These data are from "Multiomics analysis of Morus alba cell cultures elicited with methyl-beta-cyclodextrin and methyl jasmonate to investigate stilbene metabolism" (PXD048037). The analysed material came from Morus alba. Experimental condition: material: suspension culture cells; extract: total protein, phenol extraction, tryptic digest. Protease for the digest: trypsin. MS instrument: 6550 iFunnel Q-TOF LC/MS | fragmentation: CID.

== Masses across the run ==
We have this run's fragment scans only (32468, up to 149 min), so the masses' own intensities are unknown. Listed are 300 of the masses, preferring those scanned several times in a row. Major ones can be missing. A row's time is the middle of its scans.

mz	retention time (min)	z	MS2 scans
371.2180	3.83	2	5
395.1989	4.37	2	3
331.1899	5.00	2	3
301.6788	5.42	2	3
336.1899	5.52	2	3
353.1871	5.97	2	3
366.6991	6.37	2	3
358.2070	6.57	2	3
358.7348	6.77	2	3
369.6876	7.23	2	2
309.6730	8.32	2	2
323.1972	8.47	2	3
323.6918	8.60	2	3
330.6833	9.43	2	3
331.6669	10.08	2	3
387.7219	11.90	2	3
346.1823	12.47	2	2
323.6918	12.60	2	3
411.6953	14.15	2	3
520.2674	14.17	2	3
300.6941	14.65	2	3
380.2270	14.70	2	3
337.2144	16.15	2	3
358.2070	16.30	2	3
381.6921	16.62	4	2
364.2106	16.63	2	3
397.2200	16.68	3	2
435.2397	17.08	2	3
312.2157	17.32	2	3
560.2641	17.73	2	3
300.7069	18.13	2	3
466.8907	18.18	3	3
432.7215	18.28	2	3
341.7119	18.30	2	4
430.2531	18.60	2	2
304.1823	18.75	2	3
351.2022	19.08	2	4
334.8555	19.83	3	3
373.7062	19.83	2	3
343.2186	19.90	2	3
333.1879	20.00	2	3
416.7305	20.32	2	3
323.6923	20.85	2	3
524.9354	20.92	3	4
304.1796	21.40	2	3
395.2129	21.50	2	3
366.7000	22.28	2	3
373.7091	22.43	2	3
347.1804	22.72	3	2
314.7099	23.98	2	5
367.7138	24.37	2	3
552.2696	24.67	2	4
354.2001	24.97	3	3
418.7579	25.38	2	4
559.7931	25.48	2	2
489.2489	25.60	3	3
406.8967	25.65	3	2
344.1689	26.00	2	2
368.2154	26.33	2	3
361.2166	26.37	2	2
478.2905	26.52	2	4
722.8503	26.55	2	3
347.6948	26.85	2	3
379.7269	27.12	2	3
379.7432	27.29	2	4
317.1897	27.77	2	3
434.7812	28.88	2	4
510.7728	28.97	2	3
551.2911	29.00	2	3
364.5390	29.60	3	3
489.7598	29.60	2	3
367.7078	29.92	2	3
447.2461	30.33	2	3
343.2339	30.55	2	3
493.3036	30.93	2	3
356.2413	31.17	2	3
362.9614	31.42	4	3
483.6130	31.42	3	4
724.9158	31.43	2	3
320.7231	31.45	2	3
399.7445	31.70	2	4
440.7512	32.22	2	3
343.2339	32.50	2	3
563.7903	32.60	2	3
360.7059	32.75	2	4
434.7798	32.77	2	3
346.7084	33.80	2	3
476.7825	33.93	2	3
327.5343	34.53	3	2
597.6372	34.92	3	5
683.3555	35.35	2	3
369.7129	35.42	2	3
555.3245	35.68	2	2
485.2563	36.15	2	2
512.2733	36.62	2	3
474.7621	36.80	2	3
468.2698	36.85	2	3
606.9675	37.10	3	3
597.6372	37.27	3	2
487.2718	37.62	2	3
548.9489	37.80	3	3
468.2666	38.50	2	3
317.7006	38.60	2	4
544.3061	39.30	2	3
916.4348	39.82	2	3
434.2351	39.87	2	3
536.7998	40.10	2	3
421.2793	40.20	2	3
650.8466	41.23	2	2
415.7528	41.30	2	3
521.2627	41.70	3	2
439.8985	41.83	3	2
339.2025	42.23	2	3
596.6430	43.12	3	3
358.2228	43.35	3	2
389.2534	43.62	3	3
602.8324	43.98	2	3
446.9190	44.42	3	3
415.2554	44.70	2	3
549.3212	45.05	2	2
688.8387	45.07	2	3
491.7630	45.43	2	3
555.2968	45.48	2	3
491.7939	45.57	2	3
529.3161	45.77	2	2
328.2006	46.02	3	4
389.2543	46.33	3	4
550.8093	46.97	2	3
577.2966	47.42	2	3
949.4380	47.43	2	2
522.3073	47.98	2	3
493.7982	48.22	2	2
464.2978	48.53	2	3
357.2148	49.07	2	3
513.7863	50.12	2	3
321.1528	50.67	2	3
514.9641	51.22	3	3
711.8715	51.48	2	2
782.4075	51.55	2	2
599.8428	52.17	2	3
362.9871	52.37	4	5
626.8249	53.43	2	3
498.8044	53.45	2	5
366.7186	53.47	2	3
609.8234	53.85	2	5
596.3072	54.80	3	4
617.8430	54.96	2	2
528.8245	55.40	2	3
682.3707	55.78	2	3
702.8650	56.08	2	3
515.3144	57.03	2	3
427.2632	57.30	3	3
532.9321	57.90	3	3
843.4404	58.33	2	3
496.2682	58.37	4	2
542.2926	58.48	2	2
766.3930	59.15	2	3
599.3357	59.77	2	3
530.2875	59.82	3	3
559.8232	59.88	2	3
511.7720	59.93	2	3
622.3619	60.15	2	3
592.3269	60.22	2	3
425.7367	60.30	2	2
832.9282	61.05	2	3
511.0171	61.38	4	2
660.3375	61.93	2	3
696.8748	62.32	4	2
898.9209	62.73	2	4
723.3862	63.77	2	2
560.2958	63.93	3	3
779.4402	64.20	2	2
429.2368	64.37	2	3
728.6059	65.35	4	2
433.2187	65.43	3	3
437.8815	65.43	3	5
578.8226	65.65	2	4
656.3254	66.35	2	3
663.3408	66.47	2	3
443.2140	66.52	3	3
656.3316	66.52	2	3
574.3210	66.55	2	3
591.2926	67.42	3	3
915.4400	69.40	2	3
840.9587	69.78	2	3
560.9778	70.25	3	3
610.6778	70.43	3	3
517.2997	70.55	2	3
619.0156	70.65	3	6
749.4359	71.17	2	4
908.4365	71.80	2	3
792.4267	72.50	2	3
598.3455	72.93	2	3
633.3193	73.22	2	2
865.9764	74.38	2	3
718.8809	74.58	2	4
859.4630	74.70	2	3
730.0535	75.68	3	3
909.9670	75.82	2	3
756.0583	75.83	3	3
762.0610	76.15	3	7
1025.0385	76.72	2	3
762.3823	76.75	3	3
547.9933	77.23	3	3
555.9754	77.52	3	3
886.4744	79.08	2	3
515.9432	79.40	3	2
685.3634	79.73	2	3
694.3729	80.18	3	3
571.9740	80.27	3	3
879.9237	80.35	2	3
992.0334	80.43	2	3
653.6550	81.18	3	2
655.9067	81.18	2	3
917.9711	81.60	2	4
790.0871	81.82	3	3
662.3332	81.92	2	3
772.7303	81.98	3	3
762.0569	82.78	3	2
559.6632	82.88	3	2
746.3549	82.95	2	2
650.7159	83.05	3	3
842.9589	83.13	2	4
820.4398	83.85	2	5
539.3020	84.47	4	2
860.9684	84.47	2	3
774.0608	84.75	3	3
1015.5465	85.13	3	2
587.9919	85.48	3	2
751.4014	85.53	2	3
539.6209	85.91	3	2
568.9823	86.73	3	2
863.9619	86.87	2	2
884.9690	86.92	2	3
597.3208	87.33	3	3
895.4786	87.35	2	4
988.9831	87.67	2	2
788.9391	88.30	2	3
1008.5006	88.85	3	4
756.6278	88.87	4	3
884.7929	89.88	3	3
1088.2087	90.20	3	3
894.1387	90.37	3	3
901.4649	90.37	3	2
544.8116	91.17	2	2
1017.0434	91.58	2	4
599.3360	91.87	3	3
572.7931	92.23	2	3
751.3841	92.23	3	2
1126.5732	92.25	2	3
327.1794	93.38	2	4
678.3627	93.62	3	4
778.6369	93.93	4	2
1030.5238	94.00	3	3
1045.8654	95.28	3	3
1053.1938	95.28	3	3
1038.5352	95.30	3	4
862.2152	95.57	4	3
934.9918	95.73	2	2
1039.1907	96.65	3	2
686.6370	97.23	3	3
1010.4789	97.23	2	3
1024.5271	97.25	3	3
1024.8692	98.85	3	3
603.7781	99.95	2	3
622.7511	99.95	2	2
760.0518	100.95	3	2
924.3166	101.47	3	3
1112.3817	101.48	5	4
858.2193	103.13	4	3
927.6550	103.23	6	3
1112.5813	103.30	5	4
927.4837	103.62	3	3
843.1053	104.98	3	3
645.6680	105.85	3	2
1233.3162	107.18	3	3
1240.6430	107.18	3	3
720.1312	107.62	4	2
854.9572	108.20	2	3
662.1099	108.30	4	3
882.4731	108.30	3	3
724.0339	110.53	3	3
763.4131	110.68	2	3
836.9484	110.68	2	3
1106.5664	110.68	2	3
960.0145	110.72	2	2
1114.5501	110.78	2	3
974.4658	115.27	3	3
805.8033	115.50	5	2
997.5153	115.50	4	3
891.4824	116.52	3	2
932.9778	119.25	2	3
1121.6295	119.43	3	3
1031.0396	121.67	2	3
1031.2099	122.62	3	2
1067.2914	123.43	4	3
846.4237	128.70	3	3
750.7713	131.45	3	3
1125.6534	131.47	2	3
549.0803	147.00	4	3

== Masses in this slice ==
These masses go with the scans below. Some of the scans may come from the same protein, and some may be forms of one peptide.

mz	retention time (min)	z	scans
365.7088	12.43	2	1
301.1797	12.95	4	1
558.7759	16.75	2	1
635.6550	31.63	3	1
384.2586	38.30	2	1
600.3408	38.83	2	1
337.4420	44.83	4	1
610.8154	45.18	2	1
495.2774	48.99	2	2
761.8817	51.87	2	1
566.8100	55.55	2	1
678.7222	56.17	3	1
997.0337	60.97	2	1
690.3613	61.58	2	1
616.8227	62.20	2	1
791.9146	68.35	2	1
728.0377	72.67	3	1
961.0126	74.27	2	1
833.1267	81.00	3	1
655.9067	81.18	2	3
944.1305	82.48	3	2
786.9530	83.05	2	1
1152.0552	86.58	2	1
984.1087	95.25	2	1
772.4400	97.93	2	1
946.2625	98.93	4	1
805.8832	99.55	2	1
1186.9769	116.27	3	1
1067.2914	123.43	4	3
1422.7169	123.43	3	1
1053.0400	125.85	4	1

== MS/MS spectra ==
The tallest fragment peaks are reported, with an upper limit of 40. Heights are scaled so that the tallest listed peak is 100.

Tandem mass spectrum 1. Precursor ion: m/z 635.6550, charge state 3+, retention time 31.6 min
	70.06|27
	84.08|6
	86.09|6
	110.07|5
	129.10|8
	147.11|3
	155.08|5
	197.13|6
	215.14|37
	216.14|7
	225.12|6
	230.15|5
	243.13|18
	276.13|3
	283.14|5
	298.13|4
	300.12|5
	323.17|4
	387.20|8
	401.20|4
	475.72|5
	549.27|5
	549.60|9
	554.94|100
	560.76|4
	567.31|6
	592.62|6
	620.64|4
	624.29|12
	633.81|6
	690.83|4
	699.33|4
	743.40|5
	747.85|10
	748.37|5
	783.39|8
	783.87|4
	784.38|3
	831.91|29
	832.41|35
What each peak is: 147.11 y1+ +K; 633.81 y12++; 690.83 y13++ +N; 747.85 y14++ +N; 783.39 y15++ +A; 831.91 y16++ +P; 554.94 y16+++; 243.13 b2+ +EL; 129.10 y1-H2O+; 230.15 y2-H2O+; 225.12 b2-H2O+; 215.14 a2+; 70.06 immonium P; 86.09 immonium L/I; 110.07 immonium H; 832.41 y16++ iso1
Leading candidate: ELPANNPGLHTTPDEATK
Certainty: high, 90%

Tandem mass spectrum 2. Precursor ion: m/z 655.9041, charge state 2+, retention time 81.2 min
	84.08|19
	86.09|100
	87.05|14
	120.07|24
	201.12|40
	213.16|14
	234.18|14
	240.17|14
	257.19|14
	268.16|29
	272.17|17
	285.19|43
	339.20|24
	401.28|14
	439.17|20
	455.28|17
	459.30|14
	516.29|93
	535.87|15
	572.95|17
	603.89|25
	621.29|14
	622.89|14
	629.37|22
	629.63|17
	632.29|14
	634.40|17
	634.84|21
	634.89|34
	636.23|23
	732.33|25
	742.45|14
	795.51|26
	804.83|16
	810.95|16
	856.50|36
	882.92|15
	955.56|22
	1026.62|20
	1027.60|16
What each peak is: 272.17 y2+ +PR; 516.29 y4+ +PF; 629.37 y5+ +I; 742.45 y6+ +L; 856.50 y7+ +N; 955.56 y8+ +V; 1026.62 y9+ +A; 285.19 b2+ +K(carb)L; 795.51 b7+; 268.16 b2-NH3+; 339.20 b3-NH3+; 257.19 a2+; 86.09 immonium L/I
Leading candidate: K(carb)LAVNLIPFPR
Certainty: high, 90%

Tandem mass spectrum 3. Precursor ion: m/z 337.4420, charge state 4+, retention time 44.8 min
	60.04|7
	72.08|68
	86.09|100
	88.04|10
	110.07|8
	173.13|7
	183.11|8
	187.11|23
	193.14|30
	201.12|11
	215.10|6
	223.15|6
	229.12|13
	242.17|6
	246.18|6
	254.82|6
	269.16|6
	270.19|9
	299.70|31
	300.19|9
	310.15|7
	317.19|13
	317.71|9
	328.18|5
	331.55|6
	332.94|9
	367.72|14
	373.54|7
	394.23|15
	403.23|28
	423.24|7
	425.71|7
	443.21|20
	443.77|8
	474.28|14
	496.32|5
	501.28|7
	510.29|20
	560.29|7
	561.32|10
What each peak is: 246.18 y2+ +VK; 496.32 y4+ +IH; 317.19 y5++ +H; 367.72 y6++ +T; 403.23 y7++ +A; 269.16 y7+++; 510.29 y9++ +DV; 373.54 y10+++ +V; 229.12 b2+ +LD; 328.18 b3+ +V; 443.21 b4+ +D; 394.23 y7-H2O++; 443.77 y8-H2O++; 501.28 y9-H2O++; 201.12 a2+; 300.19 a3+; 332.94 prec-H2O++++; 187.11 DV-CO internal; 215.10 DV internal; 310.15 ATH internal; 72.08 immonium V; 86.09 immonium L/I; 110.07 immonium H
Leading candidate: LDVDVATHIHVK
Certainty: very high, 99%

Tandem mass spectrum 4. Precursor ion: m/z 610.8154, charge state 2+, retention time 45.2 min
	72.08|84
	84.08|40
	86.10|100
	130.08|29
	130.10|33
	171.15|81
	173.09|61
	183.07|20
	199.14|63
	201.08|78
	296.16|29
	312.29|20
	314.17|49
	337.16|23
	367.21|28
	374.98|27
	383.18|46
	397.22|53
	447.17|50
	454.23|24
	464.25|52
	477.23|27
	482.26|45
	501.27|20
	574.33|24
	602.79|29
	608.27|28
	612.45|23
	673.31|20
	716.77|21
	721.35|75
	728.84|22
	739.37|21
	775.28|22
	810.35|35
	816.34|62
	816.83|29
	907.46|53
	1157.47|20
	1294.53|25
What each peak is: 477.23 y4+; 608.27 y5+ +M; 721.35 y6+ +I; 907.46 y8+ +SV; 454.23 y8++; 201.08 b2+ +EA; 314.17 b3+ +I; 296.16 b3-H2O+; 482.26 b5-H2O+; 173.09 a2+; 72.08 immonium V; 84.08 immonium K-NH3; 86.10 immonium L/I
Leading candidate: EAISVIMNESK
Certainty: very high, 99%

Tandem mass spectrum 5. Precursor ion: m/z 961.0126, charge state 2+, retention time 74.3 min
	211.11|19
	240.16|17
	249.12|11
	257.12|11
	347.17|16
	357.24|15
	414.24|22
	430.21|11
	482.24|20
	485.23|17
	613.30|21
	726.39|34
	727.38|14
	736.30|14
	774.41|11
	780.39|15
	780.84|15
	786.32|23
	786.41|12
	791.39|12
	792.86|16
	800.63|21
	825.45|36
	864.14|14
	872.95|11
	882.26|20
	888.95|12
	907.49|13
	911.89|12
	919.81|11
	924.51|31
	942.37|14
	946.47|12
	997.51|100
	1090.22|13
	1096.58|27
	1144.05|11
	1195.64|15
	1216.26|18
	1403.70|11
What each peak is: 357.24 y3+ +PLK; 786.41 y6+ +WDQ; 997.51 y8+ +PN; 1096.58 y9+ +V; 1195.64 y10+ +V; 485.23 b4+; 613.30 b5+ +Q; 726.39 b6+ +L; 825.45 b7+ +V; 924.51 b8+ +V; 774.41 y13-NH3++; 211.11 b2-H2O+; 907.49 b8-NH3+
Leading candidate: DIQQQLVVPNWDQPLK
Certainty: high, 90%

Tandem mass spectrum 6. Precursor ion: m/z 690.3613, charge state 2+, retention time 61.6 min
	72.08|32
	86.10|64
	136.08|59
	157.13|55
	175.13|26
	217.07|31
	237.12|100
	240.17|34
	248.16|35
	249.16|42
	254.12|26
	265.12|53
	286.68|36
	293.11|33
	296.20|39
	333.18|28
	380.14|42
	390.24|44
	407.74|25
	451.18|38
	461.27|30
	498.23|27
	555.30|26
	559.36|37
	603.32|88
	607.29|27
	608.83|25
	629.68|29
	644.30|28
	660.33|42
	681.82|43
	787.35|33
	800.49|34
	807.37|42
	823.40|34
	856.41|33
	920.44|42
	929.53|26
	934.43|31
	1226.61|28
What each peak is: 333.18 y3+ +SAR; 559.36 y5+ +LL; 800.49 y7+ +QL; 929.53 y8+ +E; 608.83 y11++ +TDA; 265.12 b2+ +YT; 380.14 b3+ +D; 451.18 b4+ +A; 934.43 b8+; 237.12 a2+; 86.10 immonium L/I; 136.08 immonium Y
Leading candidate: YTDAEQLLLSAR
Certainty: very high, 99%

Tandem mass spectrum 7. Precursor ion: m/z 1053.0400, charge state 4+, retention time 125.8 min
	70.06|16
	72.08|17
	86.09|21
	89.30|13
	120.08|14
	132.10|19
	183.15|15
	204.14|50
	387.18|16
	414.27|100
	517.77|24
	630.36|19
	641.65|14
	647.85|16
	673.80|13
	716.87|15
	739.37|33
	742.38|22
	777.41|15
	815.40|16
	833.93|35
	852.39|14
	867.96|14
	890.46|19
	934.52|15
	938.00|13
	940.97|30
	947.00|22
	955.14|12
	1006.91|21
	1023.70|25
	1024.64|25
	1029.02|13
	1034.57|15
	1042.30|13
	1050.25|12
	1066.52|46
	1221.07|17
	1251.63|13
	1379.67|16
What each peak is: 204.14 y2+ +GK; 414.27 y4+ +PI; 630.36 y6+ +CL; 1066.52 y10+; 1379.67 y13+ +EAL; 940.97 y18++; 739.37 b7+; 1034.57 b10+ +PVV; 833.93 b15++; 890.46 b16++ +L; 947.00 b17++ +L; 716.87 y14-H2O++; 938.00 b17-H2O++; 387.18 VSAE internal; 70.06 immonium P; 72.08 immonium V; 86.09 immonium L/I; 120.08 immonium F
Leading candidate: AAIRDPDPVVFLENELLYGESFPVSAEALDSSFCLPIGK
Certainty: high, 90%

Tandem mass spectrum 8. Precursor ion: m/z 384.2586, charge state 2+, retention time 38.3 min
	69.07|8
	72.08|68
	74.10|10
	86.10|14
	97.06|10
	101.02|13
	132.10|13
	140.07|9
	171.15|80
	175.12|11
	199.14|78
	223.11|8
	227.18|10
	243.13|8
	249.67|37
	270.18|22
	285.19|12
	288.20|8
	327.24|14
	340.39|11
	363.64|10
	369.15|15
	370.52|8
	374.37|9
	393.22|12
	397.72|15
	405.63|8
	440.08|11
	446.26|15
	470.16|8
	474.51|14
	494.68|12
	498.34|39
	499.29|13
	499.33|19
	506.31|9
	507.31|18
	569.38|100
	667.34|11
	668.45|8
What each peak is: 175.12 y1+ +R; 288.20 y2+ +I; 498.34 y4+ +PI; 249.67 y4++; 569.38 y5+ +A; 285.19 y5++; 668.45 y6+ +V; 199.14 b2+ +VV; 270.18 b3+ +A; 171.15 a2+; 227.18 II internal; 72.08 immonium V; 86.10 immonium L/I
Leading candidate: VVAPIIR
Certainty: high, 90%

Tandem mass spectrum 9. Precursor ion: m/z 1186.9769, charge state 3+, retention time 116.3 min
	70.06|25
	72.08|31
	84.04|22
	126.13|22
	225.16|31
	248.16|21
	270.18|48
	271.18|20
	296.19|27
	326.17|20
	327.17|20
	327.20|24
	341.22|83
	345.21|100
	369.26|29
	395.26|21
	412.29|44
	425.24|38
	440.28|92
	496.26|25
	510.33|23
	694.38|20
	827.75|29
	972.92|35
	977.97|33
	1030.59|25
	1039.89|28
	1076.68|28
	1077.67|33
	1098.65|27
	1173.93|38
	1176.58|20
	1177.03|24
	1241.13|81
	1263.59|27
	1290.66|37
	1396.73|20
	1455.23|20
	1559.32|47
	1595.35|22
What each peak is: nothing assigned
Leading candidate: no reliable match

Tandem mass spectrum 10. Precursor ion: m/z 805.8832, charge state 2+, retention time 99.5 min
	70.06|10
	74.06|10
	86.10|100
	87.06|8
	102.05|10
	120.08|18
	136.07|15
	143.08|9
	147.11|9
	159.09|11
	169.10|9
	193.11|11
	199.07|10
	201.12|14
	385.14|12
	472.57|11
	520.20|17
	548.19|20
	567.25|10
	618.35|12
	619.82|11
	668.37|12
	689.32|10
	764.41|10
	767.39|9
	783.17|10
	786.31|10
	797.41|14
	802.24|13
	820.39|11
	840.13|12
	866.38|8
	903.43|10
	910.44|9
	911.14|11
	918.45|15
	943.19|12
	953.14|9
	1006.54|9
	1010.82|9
What each peak is: 147.11 y1+ +K; 764.41 y6+; 385.14 b4+; 548.19 b5+ +Y; 618.35 y5-NH3+; 70.06 immonium P; 86.10 immonium L/I; 120.08 immonium F; 136.07 immonium Y
Leading candidate: DPDGYWIEIFDLK
Certainty: high, 90%

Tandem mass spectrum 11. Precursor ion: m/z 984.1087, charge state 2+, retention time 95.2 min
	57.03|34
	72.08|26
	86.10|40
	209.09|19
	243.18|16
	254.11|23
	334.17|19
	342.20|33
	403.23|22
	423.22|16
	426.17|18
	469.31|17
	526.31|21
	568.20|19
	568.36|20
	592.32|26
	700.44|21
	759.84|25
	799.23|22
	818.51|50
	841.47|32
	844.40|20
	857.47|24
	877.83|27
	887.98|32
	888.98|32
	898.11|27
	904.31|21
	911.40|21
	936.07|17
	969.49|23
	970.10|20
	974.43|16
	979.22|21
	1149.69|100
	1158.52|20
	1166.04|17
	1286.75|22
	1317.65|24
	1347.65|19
What each peak is: 1149.69 y11+; 1286.75 y12+ +H; 342.20 b3+ +LVE; 568.36 b5+ +LL; 818.51 b7+ +LH; 72.08 immonium V; 86.10 immonium L/I
Leading candidate: LVELLLHPSPSVLIPALR
Certainty: low, 60%

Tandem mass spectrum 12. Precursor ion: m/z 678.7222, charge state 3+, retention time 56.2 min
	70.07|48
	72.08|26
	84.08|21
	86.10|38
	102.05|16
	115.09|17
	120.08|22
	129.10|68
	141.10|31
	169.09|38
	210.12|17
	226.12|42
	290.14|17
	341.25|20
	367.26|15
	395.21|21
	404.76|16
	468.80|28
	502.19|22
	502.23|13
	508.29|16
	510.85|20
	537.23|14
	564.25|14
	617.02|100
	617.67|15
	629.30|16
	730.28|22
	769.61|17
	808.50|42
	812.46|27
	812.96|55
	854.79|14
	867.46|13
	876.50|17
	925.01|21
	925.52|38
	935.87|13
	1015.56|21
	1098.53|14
What each peak is: 808.50 y8+; 404.76 y8++; 468.80 y9++ +K; 812.46 y15++; 876.50 y16++ +Q; 925.01 y17++ +P; 617.02 y17+++; 508.29 b5+; 169.09 b2-NH3+; 70.07 immonium P; 72.08 immonium V; 84.08 immonium K-NH3; 86.10 immonium L/I; 120.08 immonium F; 925.52 y17++ iso1
Leading candidate: GKPQPSFEQVKPALPALAR
Certainty: high, 90%

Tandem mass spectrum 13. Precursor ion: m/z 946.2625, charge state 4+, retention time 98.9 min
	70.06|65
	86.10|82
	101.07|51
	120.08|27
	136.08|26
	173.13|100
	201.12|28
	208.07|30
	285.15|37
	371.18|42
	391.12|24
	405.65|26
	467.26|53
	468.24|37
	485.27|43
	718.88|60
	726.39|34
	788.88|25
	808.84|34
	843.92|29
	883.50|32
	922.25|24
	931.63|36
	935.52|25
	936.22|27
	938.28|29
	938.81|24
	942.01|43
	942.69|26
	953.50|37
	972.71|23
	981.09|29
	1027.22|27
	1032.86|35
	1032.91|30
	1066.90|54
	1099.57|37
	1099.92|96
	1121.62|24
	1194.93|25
What each peak is: 726.39 y6+; 953.50 y8+ +NL; 718.88 y12++; 1032.86 y27+++; 1099.57 y29+++ +VT; 201.12 b2+ +TV; 485.27 b5+ +GNI; 935.52 y8-H2O+; 467.26 b5-H2O+; 468.24 b5-NH3+; 173.13 a2+; 285.15 GNI internal; 70.06 immonium P; 86.10 immonium L/I; 101.07 immonium Q
Leading candidate: TVGNIVTGDDLQTQVIIQHQALPC(cam)LLNLLNTNHK as its M+1 isotope
Certainty: low, 55%

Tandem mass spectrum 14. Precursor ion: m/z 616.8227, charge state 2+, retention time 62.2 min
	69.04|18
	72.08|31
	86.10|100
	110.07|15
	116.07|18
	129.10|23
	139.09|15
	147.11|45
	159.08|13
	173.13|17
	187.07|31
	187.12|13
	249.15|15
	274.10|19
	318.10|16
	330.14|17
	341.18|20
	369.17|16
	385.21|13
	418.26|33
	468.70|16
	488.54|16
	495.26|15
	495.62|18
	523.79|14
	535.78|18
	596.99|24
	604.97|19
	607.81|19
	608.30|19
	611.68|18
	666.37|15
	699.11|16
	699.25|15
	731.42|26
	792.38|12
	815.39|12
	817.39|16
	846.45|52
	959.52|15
What each peak is: 147.11 y1+ +K; 418.26 y4+ +SAI; 731.42 y7+ +EAL; 846.45 y8+ +D; 523.79 y10++ +SI; 187.07 b2+ +AD; 274.10 b3+ +S; 815.39 b8+; 129.10 y1-H2O+; 369.17 b4-H2O+; 159.08 a2+; 607.81 prec-H2O++; 608.30 prec-NH3++; 86.10 immonium L/I
Leading candidate: ADSIDEALSAIK
Certainty: very high, 99%

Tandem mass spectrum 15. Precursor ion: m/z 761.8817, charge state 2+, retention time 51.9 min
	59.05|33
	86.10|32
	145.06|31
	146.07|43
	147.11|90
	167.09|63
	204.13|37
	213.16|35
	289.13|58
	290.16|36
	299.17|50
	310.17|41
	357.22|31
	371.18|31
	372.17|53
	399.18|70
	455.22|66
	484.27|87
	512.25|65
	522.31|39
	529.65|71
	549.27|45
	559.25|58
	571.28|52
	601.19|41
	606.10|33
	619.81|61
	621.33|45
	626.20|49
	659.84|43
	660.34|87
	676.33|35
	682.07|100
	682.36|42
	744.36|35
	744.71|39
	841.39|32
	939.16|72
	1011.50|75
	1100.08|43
What each peak is: 147.11 y1+ +K; 310.17 y2+ +Y; 841.39 y7+; 1011.50 y9+ +GI; 659.84 y12++ +GHI; 399.18 b4+; 512.25 b5+ +I; 682.36 b7+ +GI; 371.18 a4+; 86.10 immonium L/I
Leading candidate: GFGHIGITVDDTYK
Certainty: high, 90%

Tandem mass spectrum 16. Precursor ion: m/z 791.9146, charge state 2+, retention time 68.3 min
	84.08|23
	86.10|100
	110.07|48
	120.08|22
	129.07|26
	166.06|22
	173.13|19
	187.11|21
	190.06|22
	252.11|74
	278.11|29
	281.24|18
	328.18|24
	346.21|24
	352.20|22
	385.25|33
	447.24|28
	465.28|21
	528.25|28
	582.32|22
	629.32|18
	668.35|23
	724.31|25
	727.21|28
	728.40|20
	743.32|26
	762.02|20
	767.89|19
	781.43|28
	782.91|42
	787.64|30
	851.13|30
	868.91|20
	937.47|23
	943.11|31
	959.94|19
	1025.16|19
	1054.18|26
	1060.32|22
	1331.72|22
What each peak is: 385.25 y3+ +IPR; 629.32 y5+ +ED; 728.40 y6+ +V; 1331.72 y11+; 252.11 b2+ +HN; 528.25 b4+ +YL; 937.47 b8-NH3+; 782.91 prec-H2O++; 86.10 immonium L/I; 110.07 immonium H
Leading candidate: HNYLVLDVEDIPR
Certainty: high, 90%

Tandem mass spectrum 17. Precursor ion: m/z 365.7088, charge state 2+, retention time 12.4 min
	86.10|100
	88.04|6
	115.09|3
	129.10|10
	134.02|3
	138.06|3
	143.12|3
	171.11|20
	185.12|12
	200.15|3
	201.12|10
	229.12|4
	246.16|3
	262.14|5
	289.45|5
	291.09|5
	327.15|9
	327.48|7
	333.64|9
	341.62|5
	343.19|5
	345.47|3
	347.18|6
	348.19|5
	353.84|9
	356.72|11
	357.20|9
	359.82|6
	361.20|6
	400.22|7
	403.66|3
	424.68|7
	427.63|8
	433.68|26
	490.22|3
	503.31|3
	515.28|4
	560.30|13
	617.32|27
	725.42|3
What each peak is: 262.14 y2+ +DK; 560.30 y5+ +GIQ; 617.32 y6+ +G; 171.11 b2+ +LG; 129.10 y1-H2O+; 143.12 a2+; 86.10 immonium L/I; 88.04 immonium D
Leading candidate: LGGIQDK
Certainty: moderate, 80%

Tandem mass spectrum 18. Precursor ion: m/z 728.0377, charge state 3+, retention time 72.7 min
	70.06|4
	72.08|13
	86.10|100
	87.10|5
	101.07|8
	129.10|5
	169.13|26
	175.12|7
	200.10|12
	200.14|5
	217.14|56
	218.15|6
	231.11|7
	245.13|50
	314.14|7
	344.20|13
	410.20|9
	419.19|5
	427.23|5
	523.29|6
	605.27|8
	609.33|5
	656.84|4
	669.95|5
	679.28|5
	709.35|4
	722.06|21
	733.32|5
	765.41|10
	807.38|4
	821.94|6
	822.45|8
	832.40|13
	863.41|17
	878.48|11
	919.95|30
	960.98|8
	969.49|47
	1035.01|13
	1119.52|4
What each peak is: 175.12 y1+ +R; 419.19 y3+ +ED; 605.27 y4+ +W; 733.32 y5+ +Q; 832.40 y6+ +V; 1119.52 y9+ +GMV; 863.41 y14++; 919.95 y15++ +L; 969.49 y16++ +V; 1035.01 y17++ +M; 245.13 b2+ +IM; 344.20 b3+ +V; 960.98 y16-NH3++; 523.29 b9-H2O++; 217.14 a2+; 231.11 MV internal; 72.08 immonium V; 86.10 immonium L/I; 101.07 immonium Q
Leading candidate: IMVLNNQHLGMVVQWEDR
Certainty: very high, 99%

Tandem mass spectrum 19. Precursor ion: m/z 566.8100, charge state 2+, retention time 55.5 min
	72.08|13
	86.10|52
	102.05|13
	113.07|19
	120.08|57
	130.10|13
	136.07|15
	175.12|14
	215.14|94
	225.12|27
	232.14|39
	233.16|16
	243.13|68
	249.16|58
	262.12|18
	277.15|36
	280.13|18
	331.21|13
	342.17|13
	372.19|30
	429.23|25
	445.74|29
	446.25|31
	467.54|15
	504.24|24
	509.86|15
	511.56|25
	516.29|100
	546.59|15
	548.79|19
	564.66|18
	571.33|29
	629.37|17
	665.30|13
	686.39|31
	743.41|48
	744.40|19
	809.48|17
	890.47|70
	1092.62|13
What each peak is: 175.12 y1+ +R; 232.14 y2+ +G; 331.21 y3+ +V; 516.29 y5+ +GQ; 629.37 y6+ +I; 686.39 y7+ +G; 743.41 y8+ +G; 890.47 y9+ +F; 445.74 y9++; 243.13 b2+ +EL; 504.24 b5+ +FGG; 225.12 b2-H2O+; 372.19 b3-H2O+; 102.05 a1+; 215.14 a2+; 342.17 GQVG internal; 72.08 immonium V; 86.10 immonium L/I; 120.08 immonium F
Leading candidate: ELFGGIGQVGR
Certainty: very high, 99%

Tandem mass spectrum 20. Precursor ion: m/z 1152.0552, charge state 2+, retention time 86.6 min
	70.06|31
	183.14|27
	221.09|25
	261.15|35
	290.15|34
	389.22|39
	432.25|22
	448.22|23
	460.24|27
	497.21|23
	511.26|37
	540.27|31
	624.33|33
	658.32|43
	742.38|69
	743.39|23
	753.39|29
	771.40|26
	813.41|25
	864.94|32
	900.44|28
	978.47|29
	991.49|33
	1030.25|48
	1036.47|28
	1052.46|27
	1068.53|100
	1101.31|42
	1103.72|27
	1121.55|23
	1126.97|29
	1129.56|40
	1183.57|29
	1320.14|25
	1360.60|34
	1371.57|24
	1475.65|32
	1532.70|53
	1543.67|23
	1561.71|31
What each peak is: 290.15 y2+ +DR; 389.22 y3+ +V; 742.38 y7+; 813.41 y8+ +A; 900.44 y9+ +S; 1068.53 y11+ +PA; 1183.57 y12+ +D; 1475.65 y14+ +YE; 1532.70 y15+ +G; 978.47 y18++ +YFL; 511.26 b4+; 658.32 b5+ +F; 771.40 b6+ +L; 991.49 b8+ +GY; 1561.71 b14+; 753.39 b6-H2O+; 221.09 GY internal; 70.06 immonium P
Leading candidate: FSLYFLGYEDPASAPANAVDR
Certainty: very high, 99%

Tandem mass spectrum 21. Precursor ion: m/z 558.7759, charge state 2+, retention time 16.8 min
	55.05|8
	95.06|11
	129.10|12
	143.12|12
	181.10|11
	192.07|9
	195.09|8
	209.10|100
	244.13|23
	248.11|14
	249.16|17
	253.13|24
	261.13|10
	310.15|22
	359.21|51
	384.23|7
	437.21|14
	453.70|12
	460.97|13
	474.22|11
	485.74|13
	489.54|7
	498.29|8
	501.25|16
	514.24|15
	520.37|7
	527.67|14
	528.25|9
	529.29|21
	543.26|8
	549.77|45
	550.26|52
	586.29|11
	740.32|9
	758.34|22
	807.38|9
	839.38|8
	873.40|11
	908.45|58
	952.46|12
What each peak is: 359.21 y3+ +PSR; 908.45 y8+; 209.10 b2+ +AH; 310.15 b3+ +T; 586.29 b5+ +YL; 758.34 b7+ +GD; 740.32 b7-H2O+; 549.77 prec-H2O++; 550.26 prec-NH3++
Leading candidate: AHTYLGDPSR
Certainty: high, 90%

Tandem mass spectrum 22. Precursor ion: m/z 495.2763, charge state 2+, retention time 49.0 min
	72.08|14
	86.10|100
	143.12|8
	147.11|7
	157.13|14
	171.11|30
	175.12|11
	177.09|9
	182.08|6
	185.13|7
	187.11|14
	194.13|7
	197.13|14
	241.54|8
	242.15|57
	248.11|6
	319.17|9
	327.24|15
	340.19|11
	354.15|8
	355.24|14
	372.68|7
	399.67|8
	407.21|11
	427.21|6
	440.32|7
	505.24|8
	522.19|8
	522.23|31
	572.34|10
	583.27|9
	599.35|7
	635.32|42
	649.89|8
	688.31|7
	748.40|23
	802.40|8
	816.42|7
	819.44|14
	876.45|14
What each peak is: 175.12 y1+ +R; 407.21 y3+ +TM; 522.23 y4+ +D; 635.32 y5+ +I; 748.40 y6+ +L; 819.44 y7+ +A; 876.45 y8+ +G; 171.11 b2+ +LG; 242.15 b3+ +A; 355.24 b4+ +L; 802.40 y7-NH3+; 143.12 a2+; 327.24 a4+; 157.13 AL-CO internal; 185.13 AL internal; 86.10 immonium L/I
Leading candidate: LGALIDTMR
Certainty: very high, 99%

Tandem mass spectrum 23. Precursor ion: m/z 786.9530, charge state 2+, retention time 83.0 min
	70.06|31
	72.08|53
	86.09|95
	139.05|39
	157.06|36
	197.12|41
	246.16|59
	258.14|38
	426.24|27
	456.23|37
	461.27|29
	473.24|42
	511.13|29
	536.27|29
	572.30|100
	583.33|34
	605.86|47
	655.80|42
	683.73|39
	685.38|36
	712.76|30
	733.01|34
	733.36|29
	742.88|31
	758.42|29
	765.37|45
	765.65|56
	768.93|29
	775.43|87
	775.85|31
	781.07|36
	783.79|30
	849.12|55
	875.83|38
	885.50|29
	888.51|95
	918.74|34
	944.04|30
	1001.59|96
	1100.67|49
What each peak is: 246.16 y2+ +AR; 775.43 y7+; 888.51 y8+ +I; 1001.59 y9+ +L; 1100.67 y10+ +V; 258.14 b3+ +SGL; 473.24 b5+ +SQ; 572.30 b6+ +V; 685.38 b7+ +L; 885.50 b9+ +IS; 605.86 y11-H2O++; 72.08 immonium V; 86.09 immonium L/I
Leading candidate: SGLSQVLISTDLLAR
Certainty: very high, 99%

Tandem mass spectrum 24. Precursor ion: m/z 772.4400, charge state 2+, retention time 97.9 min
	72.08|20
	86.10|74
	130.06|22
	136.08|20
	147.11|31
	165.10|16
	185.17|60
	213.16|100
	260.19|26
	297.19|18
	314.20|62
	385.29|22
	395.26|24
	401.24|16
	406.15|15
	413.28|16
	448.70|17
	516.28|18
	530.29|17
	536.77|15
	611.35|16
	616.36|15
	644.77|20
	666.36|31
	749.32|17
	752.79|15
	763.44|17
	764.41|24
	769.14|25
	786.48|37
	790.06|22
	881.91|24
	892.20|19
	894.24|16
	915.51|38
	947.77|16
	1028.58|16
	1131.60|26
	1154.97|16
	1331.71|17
What each peak is: 147.11 y1+ +K; 260.19 y2+ +L; 616.36 y5+ +ENI; 786.48 y7+ +GL; 915.51 y8+ +E; 1028.58 y9+ +L; 1131.60 y10+ +C; 1331.71 y12+ +TV; 666.36 y12++; 213.16 b2+ +IV; 314.20 b3+ +T; 413.28 b4+ +V; 516.28 b5+ +C; 395.26 b4-H2O+; 611.35 b6-H2O+; 185.17 a2+; 763.44 prec-H2O++; 72.08 immonium V; 86.10 immonium L/I
Leading candidate: IVTVCLEGLENILK
Certainty: very high, 99%

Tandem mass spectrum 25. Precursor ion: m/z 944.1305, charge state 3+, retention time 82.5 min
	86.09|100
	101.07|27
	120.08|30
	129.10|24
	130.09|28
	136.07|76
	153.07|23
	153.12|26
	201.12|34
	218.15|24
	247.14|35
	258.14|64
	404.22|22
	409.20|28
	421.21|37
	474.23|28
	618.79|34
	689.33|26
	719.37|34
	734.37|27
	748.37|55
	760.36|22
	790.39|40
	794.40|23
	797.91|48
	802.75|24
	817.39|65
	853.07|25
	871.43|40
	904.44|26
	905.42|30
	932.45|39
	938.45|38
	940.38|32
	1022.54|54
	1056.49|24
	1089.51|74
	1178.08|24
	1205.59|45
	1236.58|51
What each peak is: 218.15 y2+ +AK; 404.22 y3+ +W; 689.33 y6+ +GNN; 760.36 y7+ +A; 817.39 y8+ +G; 409.20 y8++; 904.44 y9+ +S; 1089.51 y11+ +GQ; 1236.58 y12+ +F; 618.79 y12++; 1056.49 y19++; 1205.59 y22++ +GQI; 258.14 b3+ +SGL; 421.21 b4+ +Y; 719.37 b7+ +GQI; 1022.54 b9+ +FR; 748.37 b13++; 797.91 b14++ +V; 871.43 b15++ +F; 130.09 y1-NH3+; 938.45 prec-NH3+++; 247.14 FV internal; 86.09 immonium L/I; 101.07 immonium Q; 120.08 immonium F; 136.07 immonium Y
Leading candidate: SGLYGQIFRPDNFVFGQSGAGNNWAK
Certainty: very high, 99%

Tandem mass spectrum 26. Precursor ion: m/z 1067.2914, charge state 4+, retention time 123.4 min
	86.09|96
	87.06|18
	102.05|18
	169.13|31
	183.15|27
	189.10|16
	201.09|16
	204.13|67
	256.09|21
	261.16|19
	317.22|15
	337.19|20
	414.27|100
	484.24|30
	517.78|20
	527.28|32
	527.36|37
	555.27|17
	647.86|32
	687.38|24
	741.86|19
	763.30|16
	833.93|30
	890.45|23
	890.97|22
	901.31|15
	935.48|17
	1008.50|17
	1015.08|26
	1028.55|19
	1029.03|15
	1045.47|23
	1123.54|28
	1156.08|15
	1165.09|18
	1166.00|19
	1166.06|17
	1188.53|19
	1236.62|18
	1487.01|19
Relative to scan 7, this peptide measures about 57.01 Da heavier. Shared peaks include scan 7's b15++, b16++, y2+ and y4+. Shifted by that mass: that scan's y6+ to 687.38, y10+ to 1123.54.
What each peak is: 204.13 y2+ +GK; 317.22 y3+ +I; 414.27 y4+ +P; 527.36 y5+ +L; 687.38 y6+ +C(cam); 1008.50 y9+ +SSF; 1123.54 y10+ +D; 1236.62 y11+ +L; 527.28 b5+; 935.48 b9+; 517.78 b10++ +V; 647.86 b12++ +FL; 833.93 b15++ +ENE; 890.45 b16++ +L; 1028.55 b18++ +LY; 1165.09 b21++ +GES; 1156.08 b21-H2O++; 201.09 AE internal; 261.16 FL internal; 484.24 PVSAE internal; 555.27 PVSAEA internal; 86.09 immonium L/I; 87.06 immonium N
Leading candidate: AAIRDPDPVVFLENELLYGESFPVSAEALDSSFC(cam)LPIGK
Certainty: high, 90%

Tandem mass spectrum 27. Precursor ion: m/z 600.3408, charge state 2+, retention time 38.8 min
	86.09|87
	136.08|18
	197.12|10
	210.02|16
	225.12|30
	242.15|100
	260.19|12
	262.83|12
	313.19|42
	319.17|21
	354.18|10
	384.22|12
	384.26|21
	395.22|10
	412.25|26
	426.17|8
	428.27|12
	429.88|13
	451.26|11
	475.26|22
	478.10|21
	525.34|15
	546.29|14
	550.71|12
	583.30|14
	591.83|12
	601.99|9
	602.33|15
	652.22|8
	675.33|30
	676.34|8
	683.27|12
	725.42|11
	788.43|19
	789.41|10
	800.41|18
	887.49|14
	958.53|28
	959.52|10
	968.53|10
What each peak is: 319.17 y3+ +SGR; 475.26 y5+ +GV; 546.29 y6+ +A; 675.33 y7+ +E; 788.43 y8+ +I; 887.49 y9+ +V; 958.53 y10+ +A; 242.15 b2+ +IQ; 313.19 b3+ +A; 412.25 b4+ +V; 525.34 b5+ +I; 725.42 b7+ +EA; 968.53 b10+ +GVS; 225.12 b2-NH3+; 395.22 b4-NH3+; 384.26 a4+; 591.83 prec-NH3++; 86.09 immonium L/I
Leading candidate: IQAVIEAGVSGR
Certainty: very high, 99%

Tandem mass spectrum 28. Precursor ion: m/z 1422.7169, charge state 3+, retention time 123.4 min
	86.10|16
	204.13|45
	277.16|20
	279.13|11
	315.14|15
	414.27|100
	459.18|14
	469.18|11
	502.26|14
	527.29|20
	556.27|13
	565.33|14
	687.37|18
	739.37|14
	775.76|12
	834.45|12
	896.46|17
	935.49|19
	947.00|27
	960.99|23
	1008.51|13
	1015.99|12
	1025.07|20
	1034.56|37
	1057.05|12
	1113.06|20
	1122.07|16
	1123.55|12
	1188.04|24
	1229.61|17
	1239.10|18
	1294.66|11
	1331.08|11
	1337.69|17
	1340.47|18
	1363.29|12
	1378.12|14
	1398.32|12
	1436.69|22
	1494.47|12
Same neutral mass as scan 26, at another charge and at about the same time. Shared peaks include that scan's b5+, b9+, y2+, y4+, y9+ and y10+.
What each peak is: 204.13 y2+ +GK; 414.27 y4+ +PI; 834.45 y7+ +FC(cam)L; 1008.51 y9+ +SS; 1123.55 y10+ +D; 1436.69 y13+ +EAL; 527.29 b5+; 739.37 b7+ +PD; 935.49 b9+ +PV; 1034.56 b10+ +V; 947.00 b17++; 1057.05 b19++ +YG; 1113.06 b20-NH3++; 1229.61 b22-H2O++; 86.10 immonium L/I
Leading candidate: AAIRDPDPVVFLENELLYGESFPVSAEALDSSFC(cam)LPIGK
Certainty: high, 90%

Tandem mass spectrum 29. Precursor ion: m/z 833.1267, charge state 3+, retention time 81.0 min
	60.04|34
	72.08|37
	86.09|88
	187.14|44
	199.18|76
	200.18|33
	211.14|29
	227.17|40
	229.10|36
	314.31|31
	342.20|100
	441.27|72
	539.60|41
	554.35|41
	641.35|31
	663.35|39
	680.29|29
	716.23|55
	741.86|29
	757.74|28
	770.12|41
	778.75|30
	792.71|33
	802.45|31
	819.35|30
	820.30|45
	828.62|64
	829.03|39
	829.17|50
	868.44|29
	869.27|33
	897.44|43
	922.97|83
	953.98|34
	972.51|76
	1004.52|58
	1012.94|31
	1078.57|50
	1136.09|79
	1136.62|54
What each peak is: 663.35 y7+; 1004.52 y10+ +PMI; 922.97 y17++; 972.51 y18++ +V; 1078.57 y20++ +VI; 1136.09 y21++ +D; 757.74 y21+++; 342.20 b3+ +LLD; 441.27 b4+ +V; 554.35 b5+ +I; 641.35 b11++; 199.18 a2+; 60.04 immonium S; 72.08 immonium V; 86.09 immonium L/I
Leading candidate: LLDVIVPHQEHVLPMIPSGGAFK
Certainty: high, 90%

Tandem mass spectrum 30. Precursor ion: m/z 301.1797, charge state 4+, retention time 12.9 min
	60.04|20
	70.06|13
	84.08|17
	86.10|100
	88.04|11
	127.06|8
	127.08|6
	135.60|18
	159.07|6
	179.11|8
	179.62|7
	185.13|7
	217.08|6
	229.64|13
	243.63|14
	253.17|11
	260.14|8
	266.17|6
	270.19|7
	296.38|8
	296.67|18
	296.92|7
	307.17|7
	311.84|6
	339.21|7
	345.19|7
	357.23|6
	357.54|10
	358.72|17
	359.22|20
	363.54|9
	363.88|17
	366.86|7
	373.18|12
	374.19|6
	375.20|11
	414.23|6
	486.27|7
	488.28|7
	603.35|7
What each peak is: 603.35 y5+; 358.72 y6++ +I; 363.54 y9+++ +RSE; 270.19 b2+ +LR; 135.60 b2++; 357.23 b3+ +S; 486.27 b4+ +E; 243.63 b4++; 253.17 b2-NH3+; 339.21 b3-H2O+; 296.67 prec-H2O++++; 296.92 prec-NH3++++; 60.04 immonium S; 84.08 immonium K-NH3; 86.10 immonium L/I; 88.04 immonium D
Leading candidate: LRSEIDNVKK
Certainty: high, 90%

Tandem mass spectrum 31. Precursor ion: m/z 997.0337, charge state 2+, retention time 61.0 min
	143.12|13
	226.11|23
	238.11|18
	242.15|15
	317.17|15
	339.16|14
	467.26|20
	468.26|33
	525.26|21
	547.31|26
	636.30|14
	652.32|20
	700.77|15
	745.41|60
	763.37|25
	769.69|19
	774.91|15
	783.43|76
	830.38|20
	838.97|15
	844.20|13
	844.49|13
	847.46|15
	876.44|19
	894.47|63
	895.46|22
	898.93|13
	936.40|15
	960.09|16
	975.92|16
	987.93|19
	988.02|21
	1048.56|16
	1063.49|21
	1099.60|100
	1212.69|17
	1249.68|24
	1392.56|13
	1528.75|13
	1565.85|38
What each peak is: 547.31 y5+; 745.41 y7+ +PT; 844.49 y8+ +V; 1099.60 y11+ +PAS; 1212.69 y12+ +L; 1565.85 y15+ +PQQ; 783.43 y15++; 847.46 y16++ +Q; 525.26 b5+; 894.47 b8+ +QQL; 774.91 y15-NH3++; 636.30 b6-NH3+; 763.37 b7-H2O+; 988.02 prec-H2O++; 467.26 LQPQ internal
Leading candidate: EGLQPQQLPASVPTSALEK
Certainty: high, 90%

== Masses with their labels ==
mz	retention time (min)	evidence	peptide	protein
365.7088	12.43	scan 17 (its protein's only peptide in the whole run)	LGGIQDK (uncertain)	Cysteine proteinase inhibitor (W9RU19), if the peptide is right (rests on one peptide)
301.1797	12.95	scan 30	LRSEIDNVKK	KRT1 of Homo sapiens (or a close relative), a contaminant
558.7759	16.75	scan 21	AHTYLGDPSR	Acetolactate synthase (W9R5V6)
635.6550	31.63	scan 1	ELPANNPGLHTTPDEATK	Lactoylglutathione lyase (W9SXH6)
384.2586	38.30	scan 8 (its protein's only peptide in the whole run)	VVAPIIR	Nicastrin (W9SA84) (rests on one peptide)
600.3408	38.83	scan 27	IQAVIEAGVSGR	a variant or close relative of Importin subunit alpha (W9R5N1)
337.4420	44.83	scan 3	LDVDVATHIHVK	ACT domain-containing protein ACR (W9QRG0)
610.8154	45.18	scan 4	EAISVIMNESK	Ribosomal protein (W9RXF3)
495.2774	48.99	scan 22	LGALIDTMR	ACT domain-containing protein ACR (W9QRG0)
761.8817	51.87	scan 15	GFGHIGITVDDTYK	Lactoylglutathione lyase (W9SXH6)
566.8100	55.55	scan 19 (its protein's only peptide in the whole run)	ELFGGIGQVGR	RNA-binding protein EWS (W9SEA1) (rests on one peptide)
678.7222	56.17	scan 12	GKPQPSFEQVKPALPALAR	Importin subunit alpha (W9R5N1)
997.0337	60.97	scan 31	EGLQPQQLPASVPTSALEK	Importin subunit alpha (W9R5N1)
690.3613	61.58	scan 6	YTDAEQLLLSAR	Signal recognition particle subunit SRP72 (W9S180)
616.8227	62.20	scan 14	ADSIDEALSAIK	Signal recognition particle subunit SRP72 (W9S180)
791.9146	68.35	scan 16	HNYLVLDVEDIPR	Acetolactate synthase (W9R5V6)
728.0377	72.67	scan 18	IMVLNNQHLGMVVQWEDR	Acetolactate synthase (W9R5V6)
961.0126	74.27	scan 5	DIQQQLVVPNWDQPLK	Acetolactate synthase (W9R5V6)
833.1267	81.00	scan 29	LLDVIVPHQEHVLPMIPSGGAFK	Acetolactate synthase (W9R5V6)
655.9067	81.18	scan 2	K(carb)LAVNLIPFPR	Tubulin beta chain (W9RGU1)
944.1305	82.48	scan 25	SGLYGQIFRPDNFVFGQSGAGNNWAK	Tubulin beta chain (W9RGU1)
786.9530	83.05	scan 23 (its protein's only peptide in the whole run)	SGLSQVLISTDLLAR	RNA helicase (W9RX56) (rests on one peptide)
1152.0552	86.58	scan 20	FSLYFLGYEDPASAPANAVDR	Lactoylglutathione lyase (W9SXH6)
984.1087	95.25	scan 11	LVELLLHPSPSVLIPALR (uncertain)	Importin subunit alpha (W9R5N1), if the peptide is right
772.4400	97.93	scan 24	IVTVCLEGLENILK	Importin subunit alpha (W9R5N1)
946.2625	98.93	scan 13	TVGNIVTGDDLQTQVIIQHQALPC(cam)LLNLLNTNHK as its M+1 isotope (uncertain)	Importin subunit alpha (W9R5N1), if the peptide is right
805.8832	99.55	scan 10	DPDGYWIEIFDLK	Lactoylglutathione lyase (W9SXH6)
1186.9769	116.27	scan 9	unknown	-
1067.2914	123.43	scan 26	AAIRDPDPVVFLENELLYGESFPVSAEALDSSFC(cam)LPIGK	Pyruvate dehydrogenase E1 component subunit beta (W9QLC8)
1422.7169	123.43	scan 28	AAIRDPDPVVFLENELLYGESFPVSAEALDSSFC(cam)LPIGK	Pyruvate dehydrogenase E1 component subunit beta (W9QLC8)
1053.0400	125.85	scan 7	AAIRDPDPVVFLENELLYGESFPVSAEALDSSFCLPIGK	Pyruvate dehydrogenase E1 component subunit beta (W9QLC8)

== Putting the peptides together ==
- Scans 1, 10, 15 and 20: 4 peptides of Lactoylglutathione lyase (L484_020618, W9SXH6, Morus notabilis). These scans cover residues 58-75, 115-135, 172-185 and 214-226 of its 236 residues.
- Scans 2 and 25: 2 peptides of Tubulin beta chain (L484_023628, W9RGU1, Morus notabilis). These scans cover residues 78-103 and 252-262 of its 447 residues.
- Scans 3 and 22: 2 peptides of ACT domain-containing protein ACR (L484_018358, W9QRG0, Morus notabilis). These scans cover residues 111-119 and 514-525 of its 601 residues.
- Scans 5, 16, 18, 21 and 29: 5 peptides of Acetolactate synthase (L484_001099, W9R5V6, Morus notabilis). These scans cover residues 216-228, 252-267, 556-573, 580-589 and 632-654 of its 666 residues.
- Scans 6 and 14: 2 peptides of Signal recognition particle subunit SRP72 (L484_027586, W9S180, Morus notabilis). These scans cover residues 69-80 and 199-210 of its 671 residues.
- Scans 12, 24, 27 and 31: 4 peptides of Importin subunit alpha (L484_006217, W9R5N1, Morus notabilis) or of its close relatives. Scans 11 and 13 may belong here too.